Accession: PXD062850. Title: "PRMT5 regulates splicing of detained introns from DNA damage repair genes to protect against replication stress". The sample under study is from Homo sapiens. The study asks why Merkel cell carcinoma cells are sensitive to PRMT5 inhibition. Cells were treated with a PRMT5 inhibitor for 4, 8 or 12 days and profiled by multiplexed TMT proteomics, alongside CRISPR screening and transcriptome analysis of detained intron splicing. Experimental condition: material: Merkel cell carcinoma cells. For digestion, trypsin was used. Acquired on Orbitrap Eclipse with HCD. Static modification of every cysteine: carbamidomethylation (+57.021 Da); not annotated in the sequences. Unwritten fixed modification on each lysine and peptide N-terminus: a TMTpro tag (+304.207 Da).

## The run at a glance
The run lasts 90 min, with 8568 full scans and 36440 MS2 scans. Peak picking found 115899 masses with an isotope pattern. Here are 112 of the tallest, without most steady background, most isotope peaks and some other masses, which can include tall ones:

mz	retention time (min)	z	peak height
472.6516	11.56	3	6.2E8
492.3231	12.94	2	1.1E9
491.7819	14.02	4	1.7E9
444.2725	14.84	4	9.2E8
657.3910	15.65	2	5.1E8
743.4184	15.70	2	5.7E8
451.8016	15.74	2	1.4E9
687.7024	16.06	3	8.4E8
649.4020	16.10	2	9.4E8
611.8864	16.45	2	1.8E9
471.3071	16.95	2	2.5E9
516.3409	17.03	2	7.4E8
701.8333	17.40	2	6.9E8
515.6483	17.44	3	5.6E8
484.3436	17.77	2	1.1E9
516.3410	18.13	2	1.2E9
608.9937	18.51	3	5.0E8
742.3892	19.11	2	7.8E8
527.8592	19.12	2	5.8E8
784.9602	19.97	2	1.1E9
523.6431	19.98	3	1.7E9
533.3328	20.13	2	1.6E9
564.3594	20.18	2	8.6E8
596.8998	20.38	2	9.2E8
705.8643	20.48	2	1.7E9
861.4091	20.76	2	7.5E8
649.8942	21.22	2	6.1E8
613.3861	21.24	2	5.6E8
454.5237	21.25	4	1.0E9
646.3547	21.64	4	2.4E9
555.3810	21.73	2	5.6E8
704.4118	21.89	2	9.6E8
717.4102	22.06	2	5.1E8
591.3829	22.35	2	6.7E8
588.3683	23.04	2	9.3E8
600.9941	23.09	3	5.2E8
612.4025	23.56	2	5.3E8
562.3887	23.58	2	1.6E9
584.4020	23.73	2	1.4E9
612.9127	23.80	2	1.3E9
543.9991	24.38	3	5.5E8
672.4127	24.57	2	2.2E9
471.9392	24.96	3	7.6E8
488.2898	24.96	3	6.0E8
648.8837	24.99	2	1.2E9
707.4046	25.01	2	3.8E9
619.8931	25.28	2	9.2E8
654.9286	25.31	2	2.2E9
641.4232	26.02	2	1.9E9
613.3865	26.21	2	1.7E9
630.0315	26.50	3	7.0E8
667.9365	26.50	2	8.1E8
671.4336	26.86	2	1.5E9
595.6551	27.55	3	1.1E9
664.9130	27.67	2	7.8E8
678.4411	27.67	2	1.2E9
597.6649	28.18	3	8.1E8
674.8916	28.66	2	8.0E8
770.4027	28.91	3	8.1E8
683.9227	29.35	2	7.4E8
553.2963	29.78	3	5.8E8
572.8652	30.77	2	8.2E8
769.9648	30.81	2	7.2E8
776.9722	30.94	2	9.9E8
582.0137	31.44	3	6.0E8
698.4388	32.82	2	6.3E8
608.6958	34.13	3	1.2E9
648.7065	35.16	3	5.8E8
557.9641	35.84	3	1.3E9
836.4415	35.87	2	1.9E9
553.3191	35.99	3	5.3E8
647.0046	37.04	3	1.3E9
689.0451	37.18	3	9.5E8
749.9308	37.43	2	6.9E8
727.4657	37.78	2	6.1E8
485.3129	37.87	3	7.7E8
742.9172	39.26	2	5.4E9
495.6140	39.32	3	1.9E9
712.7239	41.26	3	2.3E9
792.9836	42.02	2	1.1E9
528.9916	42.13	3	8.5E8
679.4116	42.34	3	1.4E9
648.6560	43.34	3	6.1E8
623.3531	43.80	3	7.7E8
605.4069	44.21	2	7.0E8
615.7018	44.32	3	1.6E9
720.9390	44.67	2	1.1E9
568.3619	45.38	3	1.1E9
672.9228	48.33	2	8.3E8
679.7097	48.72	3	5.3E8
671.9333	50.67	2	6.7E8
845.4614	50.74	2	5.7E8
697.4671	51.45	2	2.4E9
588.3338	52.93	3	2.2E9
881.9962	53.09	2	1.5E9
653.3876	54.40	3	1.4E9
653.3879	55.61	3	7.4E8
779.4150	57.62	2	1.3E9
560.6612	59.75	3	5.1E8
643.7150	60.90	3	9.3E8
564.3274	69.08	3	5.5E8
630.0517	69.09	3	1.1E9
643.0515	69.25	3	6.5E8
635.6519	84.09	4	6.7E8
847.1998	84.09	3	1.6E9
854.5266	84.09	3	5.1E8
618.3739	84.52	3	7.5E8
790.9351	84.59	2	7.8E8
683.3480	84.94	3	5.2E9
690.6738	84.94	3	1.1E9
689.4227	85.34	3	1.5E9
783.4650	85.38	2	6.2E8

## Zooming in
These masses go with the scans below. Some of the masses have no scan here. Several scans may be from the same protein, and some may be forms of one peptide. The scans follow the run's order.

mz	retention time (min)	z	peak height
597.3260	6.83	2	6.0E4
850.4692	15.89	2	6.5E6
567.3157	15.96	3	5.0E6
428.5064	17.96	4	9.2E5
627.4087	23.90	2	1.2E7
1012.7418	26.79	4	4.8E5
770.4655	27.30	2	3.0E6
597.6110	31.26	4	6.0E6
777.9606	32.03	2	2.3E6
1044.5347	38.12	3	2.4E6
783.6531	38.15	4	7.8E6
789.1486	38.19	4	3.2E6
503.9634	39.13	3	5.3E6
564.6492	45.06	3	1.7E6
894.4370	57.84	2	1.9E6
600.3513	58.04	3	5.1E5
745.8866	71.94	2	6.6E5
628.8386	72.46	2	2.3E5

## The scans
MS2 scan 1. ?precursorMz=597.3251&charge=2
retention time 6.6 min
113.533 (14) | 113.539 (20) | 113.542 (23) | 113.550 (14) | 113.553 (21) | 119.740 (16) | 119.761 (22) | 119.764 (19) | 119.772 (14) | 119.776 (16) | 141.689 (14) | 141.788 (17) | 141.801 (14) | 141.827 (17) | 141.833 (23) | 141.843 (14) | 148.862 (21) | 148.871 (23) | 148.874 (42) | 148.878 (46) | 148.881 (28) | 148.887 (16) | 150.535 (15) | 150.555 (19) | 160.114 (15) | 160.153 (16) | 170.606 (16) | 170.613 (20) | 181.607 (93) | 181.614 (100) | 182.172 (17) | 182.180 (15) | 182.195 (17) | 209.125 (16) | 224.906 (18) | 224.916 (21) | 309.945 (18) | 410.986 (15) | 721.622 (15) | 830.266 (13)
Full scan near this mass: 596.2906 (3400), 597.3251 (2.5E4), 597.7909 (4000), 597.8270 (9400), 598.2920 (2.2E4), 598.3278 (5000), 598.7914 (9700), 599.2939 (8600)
Top hit: not identified

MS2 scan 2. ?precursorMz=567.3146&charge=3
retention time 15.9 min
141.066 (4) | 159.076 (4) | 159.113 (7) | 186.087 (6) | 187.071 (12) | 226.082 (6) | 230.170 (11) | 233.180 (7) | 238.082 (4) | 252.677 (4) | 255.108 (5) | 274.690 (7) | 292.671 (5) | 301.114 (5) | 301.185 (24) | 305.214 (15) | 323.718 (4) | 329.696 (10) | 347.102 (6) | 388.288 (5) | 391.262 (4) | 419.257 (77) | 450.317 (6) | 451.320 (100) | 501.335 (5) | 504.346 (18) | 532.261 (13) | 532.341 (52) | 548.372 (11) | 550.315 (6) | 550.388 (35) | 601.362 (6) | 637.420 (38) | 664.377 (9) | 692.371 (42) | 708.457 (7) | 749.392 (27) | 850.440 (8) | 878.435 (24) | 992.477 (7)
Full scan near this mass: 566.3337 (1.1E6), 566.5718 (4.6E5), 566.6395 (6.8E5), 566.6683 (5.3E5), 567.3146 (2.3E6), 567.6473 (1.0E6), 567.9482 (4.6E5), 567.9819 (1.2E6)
Top hit: NICGENASVK - 0.99
Protein: Phosphatidylinositol 4-phosphate 3-kinase C2 domain-containing subunit alpha (PIK3C2A, O00443)
Ion assignments: 141.066 int. AS-H2O, 159.076 int. AS, 186.087 int. NA, 187.071 int. GE, 301.114 int. GEN, 305.214 tag ion, 347.102 int. CGE, 391.262 a1+, 419.257 b1+, 451.320 y1+, 504.346 a2+, 532.341 b2+, 550.388 y2+, 637.420 y3+, 664.377 a3+, 692.371 b3+, 708.457 y4+, 749.392 b4+, 850.440 a5+, 878.435 b5+, 992.477 b6+

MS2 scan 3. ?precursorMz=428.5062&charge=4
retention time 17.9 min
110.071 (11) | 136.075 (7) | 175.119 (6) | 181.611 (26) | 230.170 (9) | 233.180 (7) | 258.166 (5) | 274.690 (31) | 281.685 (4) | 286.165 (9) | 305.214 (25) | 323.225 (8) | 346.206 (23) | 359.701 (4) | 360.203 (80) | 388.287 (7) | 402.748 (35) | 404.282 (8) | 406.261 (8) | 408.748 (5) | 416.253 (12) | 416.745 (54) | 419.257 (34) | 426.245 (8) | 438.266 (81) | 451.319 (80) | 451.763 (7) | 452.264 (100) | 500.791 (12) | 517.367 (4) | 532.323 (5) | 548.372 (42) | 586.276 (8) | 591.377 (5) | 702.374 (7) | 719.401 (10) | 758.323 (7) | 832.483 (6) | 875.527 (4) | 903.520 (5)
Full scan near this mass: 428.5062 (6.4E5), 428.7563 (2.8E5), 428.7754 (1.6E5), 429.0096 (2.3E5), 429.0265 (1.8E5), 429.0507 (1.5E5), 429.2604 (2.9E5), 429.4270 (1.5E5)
Top hit: REELAPYPK - 0.99
Protein: Polyglutamine-binding protein 1 (PQBP1, O60828)
Ion assignments: 136.075 Imm-Y, 274.690 y2++, 305.214 tag ion, 360.203 b3++, 416.745 b4++, 451.319 y1+, 452.264 b5++, 500.791 b6++, 548.372 y2+, 702.374 b3-NH3+, 719.401 b3+, 832.483 b4+, 875.527 a5+, 903.520 b5+

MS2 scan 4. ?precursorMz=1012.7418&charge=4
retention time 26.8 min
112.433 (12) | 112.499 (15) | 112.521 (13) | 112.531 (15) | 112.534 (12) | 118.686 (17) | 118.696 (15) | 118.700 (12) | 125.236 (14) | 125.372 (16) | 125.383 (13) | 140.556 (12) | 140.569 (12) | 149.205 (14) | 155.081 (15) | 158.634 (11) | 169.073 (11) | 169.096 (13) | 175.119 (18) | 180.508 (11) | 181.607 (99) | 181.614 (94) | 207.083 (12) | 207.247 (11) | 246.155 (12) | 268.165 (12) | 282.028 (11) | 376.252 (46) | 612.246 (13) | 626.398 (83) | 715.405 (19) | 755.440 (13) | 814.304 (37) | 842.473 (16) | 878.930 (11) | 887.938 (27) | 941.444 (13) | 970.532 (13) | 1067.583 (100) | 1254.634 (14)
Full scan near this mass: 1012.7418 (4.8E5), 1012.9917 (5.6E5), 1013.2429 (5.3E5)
Top hit: APGGAGPSEPEHPATNPPGAAPPACADSDPGASEPGLLAR - 0.90
Protein: FYVE, RhoGEF and PH domain-containing protein 1 (FGD1, P98174)
Ion assignments: 155.081 int. PG, 169.096 int. PA, 175.119 y1+, 246.155 y2+, 268.165 int. PGL, 376.252 b1+, 612.246 int. PPACAD, 626.398 y6+, 715.405 b6+, 755.440 y7+, 842.473 y8+, 878.930 b16-H2O++, 887.938 b16++, 970.532 y10+, 1067.583 y11+, 1254.634 b11+

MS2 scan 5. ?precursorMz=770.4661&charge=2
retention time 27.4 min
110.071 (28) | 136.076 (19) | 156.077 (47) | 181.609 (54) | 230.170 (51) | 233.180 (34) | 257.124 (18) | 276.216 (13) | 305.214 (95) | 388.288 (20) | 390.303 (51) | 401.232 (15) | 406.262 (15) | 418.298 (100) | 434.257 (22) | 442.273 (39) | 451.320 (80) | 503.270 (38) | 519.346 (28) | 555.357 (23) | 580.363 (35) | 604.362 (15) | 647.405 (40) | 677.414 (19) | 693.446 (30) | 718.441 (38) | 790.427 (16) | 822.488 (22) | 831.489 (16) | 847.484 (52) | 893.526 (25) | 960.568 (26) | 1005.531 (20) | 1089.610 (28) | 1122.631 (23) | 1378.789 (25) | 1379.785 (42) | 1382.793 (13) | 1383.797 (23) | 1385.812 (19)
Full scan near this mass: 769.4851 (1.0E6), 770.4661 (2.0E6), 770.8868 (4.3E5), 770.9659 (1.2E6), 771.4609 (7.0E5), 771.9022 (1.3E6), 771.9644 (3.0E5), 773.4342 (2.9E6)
Top hit: LTQAELEK - 0.99
Protein: Phosphatidylinositol 4-phosphate 3-kinase C2 domain-containing subunit alpha (PIK3C2A, O00443)
Ion assignments: 305.214 tag ion, 390.303 a1+, 418.298 b1+, 451.320 y1+, 519.346 b2+, 580.363 y2+, 647.405 b3+, 693.446 y3+, 718.441 b4+, 822.488 y4+, 847.484 b5+, 893.526 y5+, 960.568 b6+, 1089.610 b7+, 1122.631 y7+

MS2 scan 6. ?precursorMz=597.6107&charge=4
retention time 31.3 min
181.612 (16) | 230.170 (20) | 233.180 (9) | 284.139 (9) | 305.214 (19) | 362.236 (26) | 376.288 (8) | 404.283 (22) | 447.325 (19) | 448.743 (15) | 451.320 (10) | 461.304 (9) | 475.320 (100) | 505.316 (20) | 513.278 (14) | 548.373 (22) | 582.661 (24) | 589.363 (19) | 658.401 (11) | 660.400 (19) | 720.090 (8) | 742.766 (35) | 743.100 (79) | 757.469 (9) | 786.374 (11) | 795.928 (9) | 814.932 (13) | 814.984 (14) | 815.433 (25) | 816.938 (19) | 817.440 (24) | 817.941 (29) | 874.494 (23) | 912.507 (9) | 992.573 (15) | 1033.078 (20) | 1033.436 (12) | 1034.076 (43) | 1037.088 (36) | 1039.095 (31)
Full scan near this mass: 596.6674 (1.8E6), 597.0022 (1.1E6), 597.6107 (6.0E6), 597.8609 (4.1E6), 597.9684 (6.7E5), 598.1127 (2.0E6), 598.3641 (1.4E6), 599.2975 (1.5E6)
Top hit: unknown

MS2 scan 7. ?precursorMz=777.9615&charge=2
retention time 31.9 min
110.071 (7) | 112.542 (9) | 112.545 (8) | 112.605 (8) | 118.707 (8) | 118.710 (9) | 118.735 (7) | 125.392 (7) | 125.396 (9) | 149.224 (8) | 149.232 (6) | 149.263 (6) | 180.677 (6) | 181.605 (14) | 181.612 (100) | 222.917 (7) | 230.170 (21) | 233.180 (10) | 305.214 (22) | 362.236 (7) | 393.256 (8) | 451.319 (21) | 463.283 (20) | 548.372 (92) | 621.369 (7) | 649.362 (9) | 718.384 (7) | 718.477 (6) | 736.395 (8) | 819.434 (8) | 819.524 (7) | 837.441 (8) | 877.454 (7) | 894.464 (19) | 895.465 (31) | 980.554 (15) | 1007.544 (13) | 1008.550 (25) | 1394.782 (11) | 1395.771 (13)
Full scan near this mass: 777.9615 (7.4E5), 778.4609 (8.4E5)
Top hit: GTWSTGLPK - 0.99
Protein: Polyglutamine-binding protein 1 (PQBP1, O60828)
Ion assignments: 305.214 tag ion, 362.236 b1+, 451.319 y1+, 463.283 b2+, 548.372 y2+, 621.369 a3+, 649.362 b3+, 718.384 b4-H2O+, 718.477 y4+, 736.395 b4+, 819.434 b5-H2O+, 819.524 y5+, 837.441 b5+, 894.464 b6+, 1007.544 b7+

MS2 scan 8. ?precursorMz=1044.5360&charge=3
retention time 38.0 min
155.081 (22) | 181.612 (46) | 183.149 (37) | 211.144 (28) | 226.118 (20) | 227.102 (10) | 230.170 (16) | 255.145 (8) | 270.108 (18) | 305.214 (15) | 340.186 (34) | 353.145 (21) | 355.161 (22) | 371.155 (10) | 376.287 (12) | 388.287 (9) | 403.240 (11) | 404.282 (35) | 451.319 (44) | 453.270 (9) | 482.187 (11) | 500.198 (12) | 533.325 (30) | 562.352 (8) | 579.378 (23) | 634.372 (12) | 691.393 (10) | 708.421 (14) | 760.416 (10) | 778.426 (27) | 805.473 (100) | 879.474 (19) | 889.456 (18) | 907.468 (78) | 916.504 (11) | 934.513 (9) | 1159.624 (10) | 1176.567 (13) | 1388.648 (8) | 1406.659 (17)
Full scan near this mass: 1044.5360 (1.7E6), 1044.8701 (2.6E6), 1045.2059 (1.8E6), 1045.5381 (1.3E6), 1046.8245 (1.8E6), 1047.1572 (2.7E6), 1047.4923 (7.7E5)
Top hit: VETGSEPGDTEPLELGGPGAEPEQK - 0.99
Protein: Hypoxia up-regulated protein 1 (HYOU1, Q9Y4L1)
Ion assignments: 155.081 int. PG, 183.149 int. PL-CO, 211.144 int. PL, 226.118 int. PGA, 227.102 int. EP, 270.108 int. PGD, 305.214 tag ion, 340.186 int. EPL, 355.161 int. PEQ, 371.155 int. GSEP, 376.287 a1+, 403.240 y4++, 404.282 b1+, 451.319 y1+, 453.270 int. PLEL, 500.198 int. PGDTE, 533.325 b2+, 562.352 y2-NH3+, 579.378 y2+, 634.372 b3+, 691.393 b4+, 708.421 y3+, 760.416 b5-H2O+, 778.426 b5+, 805.473 y4+, 879.474 a6+, 889.456 b6-H2O+, 907.468 b6+, 916.504 y5-H2O+, 934.513 y5+, 1159.624 y8+, 1176.567 b9+, 1388.648 b11-H2O+, 1406.659 b11+

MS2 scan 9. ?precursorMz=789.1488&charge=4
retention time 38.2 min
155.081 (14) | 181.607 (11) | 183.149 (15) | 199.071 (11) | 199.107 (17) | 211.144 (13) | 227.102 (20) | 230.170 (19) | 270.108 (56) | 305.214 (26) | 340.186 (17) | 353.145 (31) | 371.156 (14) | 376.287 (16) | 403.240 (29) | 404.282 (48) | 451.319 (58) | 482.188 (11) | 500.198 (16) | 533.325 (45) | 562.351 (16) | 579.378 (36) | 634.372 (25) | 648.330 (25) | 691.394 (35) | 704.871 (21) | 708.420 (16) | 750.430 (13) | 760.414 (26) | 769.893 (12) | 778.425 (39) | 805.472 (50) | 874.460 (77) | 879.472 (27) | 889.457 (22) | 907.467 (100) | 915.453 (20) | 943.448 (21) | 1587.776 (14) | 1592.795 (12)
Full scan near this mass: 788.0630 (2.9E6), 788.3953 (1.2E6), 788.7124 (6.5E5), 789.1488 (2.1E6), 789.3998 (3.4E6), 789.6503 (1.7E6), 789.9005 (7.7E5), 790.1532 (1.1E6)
Compared with scan 8, the neutral mass is about 21.98 Da heavier. The peaks in common include that scan's b4+, b5+, b6+, y1+, y2+, y3+, y4+ and y4++.
Top hit: VETGSEPGDTEPLELGGPGAEPEQK, carrying a sodium ion in place of a proton (+21.982 Da) at an undetermined site - 0.90
Protein: Hypoxia up-regulated protein 1 (HYOU1, Q9Y4L1)
Ion assignments: 155.081 int. PG, 183.149 int. PL-CO, 199.107 int. EP-CO, 211.144 int. PL, 227.102 int. EP, 270.108 int. PGD, 305.214 tag ion, 340.186 int. EPL, 371.156 int. GSEP, 376.287 a1+, 403.240 y4++, 404.282 b1+, 451.319 y1+, 500.198 int. PGDTE, 533.325 b2+, 562.351 y2-NH3+, 579.378 y2+, 634.372 b3+, 648.330 y10++, 691.394 b4+, 704.871 y11++, 708.420 y3+, 750.430 a5+, 760.414 b5-H2O+, 778.425 b5+, 805.472 y4+, 874.460 y14++, 879.472 a6+, 889.457 b6-H2O+, 907.467 b6+

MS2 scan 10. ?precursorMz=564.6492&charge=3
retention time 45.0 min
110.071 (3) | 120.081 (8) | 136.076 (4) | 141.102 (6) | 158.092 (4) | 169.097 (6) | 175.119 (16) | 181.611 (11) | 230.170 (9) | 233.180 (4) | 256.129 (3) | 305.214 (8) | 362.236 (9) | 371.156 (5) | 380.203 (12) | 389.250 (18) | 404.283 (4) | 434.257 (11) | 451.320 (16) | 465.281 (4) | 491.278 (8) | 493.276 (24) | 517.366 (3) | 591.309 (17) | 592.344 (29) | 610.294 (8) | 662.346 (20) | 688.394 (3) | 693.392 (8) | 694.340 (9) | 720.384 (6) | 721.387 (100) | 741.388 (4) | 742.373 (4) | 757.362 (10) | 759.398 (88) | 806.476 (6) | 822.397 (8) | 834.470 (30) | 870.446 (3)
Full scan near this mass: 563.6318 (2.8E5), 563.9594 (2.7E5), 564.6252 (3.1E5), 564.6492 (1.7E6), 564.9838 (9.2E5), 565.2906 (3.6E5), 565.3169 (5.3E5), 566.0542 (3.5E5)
Top hit: GMVELVPASDTLR - 0.99
Protein: Phosphatidylinositol 4-phosphate 3-kinase C2 domain-containing subunit alpha (PIK3C2A, O00443)
Ion assignments: 141.102 int. PA-CO, 158.092 y1-NH3+, 169.097 int. PA, 175.119 y1+, 256.129 int. PAS, 305.214 tag ion, 362.236 b1+, 371.156 int. PASD, 380.203 y7++, 389.250 y3+, 465.281 a2+, 493.276 b2+, 591.309 y5+, 592.344 b3+, 662.346 y6+, 693.392 a4+, 721.387 b4+, 741.388 y7-H2O+, 742.373 y7-NH3+, 759.398 y7+, 806.476 a5+, 834.470 b5+

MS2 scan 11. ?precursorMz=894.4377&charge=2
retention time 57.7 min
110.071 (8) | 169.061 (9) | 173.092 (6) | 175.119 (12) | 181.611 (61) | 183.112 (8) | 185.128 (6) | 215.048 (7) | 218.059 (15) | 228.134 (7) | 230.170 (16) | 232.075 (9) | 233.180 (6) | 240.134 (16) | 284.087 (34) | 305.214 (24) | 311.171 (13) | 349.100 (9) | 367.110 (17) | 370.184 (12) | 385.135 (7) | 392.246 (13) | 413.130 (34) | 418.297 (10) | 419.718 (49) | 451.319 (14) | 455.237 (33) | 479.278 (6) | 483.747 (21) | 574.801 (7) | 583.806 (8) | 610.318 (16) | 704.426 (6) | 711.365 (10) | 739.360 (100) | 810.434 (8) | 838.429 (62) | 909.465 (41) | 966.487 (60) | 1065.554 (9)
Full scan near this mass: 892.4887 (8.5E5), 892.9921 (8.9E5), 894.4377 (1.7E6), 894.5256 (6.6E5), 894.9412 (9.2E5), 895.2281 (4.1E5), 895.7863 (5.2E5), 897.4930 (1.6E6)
Top hit: SSMEVAGVTALACGM - 0.99
Protein: 26S proteasome non-ATPase regulatory subunit 2 (PSMD2, Q13200)
Ion assignments: 228.134 int. VAG, 305.214 tag ion, 349.100 y3-H2O+, 367.110 y3+, 392.246 b1+, 479.278 b2+, 610.318 b3+, 711.365 a4+, 739.360 b4+, 810.434 a5+, 838.429 b5+, 909.465 b6+, 966.487 b7+, 1065.554 b8+

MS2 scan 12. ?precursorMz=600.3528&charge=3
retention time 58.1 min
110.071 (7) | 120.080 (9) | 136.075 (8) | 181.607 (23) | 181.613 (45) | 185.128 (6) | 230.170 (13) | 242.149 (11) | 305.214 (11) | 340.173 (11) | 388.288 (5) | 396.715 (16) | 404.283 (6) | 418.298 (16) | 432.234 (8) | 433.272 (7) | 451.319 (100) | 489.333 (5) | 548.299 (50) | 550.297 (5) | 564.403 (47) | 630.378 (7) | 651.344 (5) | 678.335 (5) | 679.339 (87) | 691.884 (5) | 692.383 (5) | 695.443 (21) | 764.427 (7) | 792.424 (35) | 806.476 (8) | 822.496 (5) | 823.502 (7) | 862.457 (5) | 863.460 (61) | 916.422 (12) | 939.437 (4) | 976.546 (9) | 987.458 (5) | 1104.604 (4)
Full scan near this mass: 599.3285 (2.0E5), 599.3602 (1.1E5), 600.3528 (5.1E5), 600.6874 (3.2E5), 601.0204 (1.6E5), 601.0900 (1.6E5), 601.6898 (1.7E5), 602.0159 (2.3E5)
Top hit: QDMLALQMIK - 0.99
Protein: Phosphatidylinositol 4-phosphate 3-kinase C2 domain-containing subunit alpha (PIK3C2A, O00443)
Ion assignments: 185.128 int. LA, 242.149 int. LQ, 305.214 tag ion, 433.272 b1+, 451.319 y1+, 548.299 b2+, 564.403 y2+, 651.344 a3+, 679.339 b3+, 695.443 y3+, 764.427 a4+, 792.424 b4+, 806.476 y4-NH3+, 823.502 y4+, 863.460 b5+, 976.546 b6+, 1104.604 b7+

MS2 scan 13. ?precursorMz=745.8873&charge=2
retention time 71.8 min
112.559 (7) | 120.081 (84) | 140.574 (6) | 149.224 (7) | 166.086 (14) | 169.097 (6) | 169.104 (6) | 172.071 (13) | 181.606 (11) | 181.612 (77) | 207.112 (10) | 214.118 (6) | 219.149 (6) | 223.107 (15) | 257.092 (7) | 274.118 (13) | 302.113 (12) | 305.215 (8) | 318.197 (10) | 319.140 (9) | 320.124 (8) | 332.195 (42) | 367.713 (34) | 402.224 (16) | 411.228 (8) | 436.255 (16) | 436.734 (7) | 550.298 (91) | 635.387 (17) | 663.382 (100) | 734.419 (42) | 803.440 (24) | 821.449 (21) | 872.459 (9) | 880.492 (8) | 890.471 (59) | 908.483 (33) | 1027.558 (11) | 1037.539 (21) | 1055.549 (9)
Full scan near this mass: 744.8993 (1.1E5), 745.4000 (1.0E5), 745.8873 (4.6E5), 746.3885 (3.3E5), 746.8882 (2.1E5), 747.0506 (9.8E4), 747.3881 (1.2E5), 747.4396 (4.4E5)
Top hit: MNLASSFVNGF - 0.99
Protein: 26S proteasome non-ATPase regulatory subunit 2 (PSMD2, Q13200)
Ion assignments: 120.081 Imm-F, 166.086 y1+, 172.071 int. NG, 214.118 int. VN, 223.107 y2+, 305.215 tag ion, 319.140 y3-H2O+, 320.124 y3-NH3+, 436.255 b1+, 550.298 b2+, 635.387 a3+, 663.382 b3+, 734.419 b4+, 803.440 b5-H2O+, 821.449 b5+, 880.492 a6+, 890.471 b6-H2O+, 908.483 b6+, 1027.558 a7+, 1037.539 b7-H2O+, 1055.549 b7+

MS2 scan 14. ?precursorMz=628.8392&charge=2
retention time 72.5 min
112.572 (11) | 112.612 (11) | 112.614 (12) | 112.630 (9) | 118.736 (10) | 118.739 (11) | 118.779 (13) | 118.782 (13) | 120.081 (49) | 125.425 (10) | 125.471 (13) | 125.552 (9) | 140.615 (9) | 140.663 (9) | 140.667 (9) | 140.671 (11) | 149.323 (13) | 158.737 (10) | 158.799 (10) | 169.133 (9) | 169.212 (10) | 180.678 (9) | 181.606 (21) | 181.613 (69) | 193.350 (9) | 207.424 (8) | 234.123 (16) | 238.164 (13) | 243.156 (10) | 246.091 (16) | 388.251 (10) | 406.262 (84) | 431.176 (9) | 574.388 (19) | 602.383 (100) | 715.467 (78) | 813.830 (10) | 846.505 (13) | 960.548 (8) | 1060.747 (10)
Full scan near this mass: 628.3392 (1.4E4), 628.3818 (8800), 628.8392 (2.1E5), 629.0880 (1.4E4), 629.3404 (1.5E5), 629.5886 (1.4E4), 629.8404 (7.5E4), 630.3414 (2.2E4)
Top hit: not identified

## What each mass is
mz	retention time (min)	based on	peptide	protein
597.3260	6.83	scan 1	no label	-
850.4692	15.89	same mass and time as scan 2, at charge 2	NICGENASVK	PIK3C2A
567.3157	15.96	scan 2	NICGENASVK	PIK3C2A
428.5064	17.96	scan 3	REELAPYPK	PQBP1
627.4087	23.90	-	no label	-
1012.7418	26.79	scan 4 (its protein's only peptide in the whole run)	APGGAGPSEPEHPATNPPGAAPPACADSDPGASEPGLLAR	FGD1 (rests on one peptide)
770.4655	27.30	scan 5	LTQAELEK	PIK3C2A
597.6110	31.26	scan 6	no label	-
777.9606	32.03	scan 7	GTWSTGLPK	PQBP1
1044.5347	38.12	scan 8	VETGSEPGDTEPLELGGPGAEPEQK	HYOU1
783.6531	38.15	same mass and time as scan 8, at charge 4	VETGSEPGDTEPLELGGPGAEPEQK	HYOU1
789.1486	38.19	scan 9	VETGSEPGDTEPLELGGPGAEPEQK with a sodium ion in place of a proton (+21.982 Da) (unlocalised)	HYOU1
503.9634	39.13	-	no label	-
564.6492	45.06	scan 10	GMVELVPASDTLR	PIK3C2A
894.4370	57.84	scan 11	SSMEVAGVTALACGM	PSMD2
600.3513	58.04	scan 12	QDMLALQMIK	PIK3C2A
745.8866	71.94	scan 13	MNLASSFVNGF	PSMD2
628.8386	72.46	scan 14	no label	-

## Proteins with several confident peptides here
- Scans 2, 5, 10 and 12: 4 peptides of Phosphatidylinositol 4-phosphate 3-kinase C2 domain-containing subunit alpha (PIK3C2A, O00443). These scans cover residues 95-102, 416-425, 1145-1154 and 1182-1194 of its 1686 residues.
- Scans 3 and 7: 2 peptides of Polyglutamine-binding protein 1 (PQBP1, O60828). These scans cover residues 181-189 and 215-223 of its 265 residues.
- Scans 11 and 13: 2 peptides of 26S proteasome non-ATPase regulatory subunit 2 (PSMD2, Q13200). These scans cover residues 370-380 and 510-524 of its 908 residues.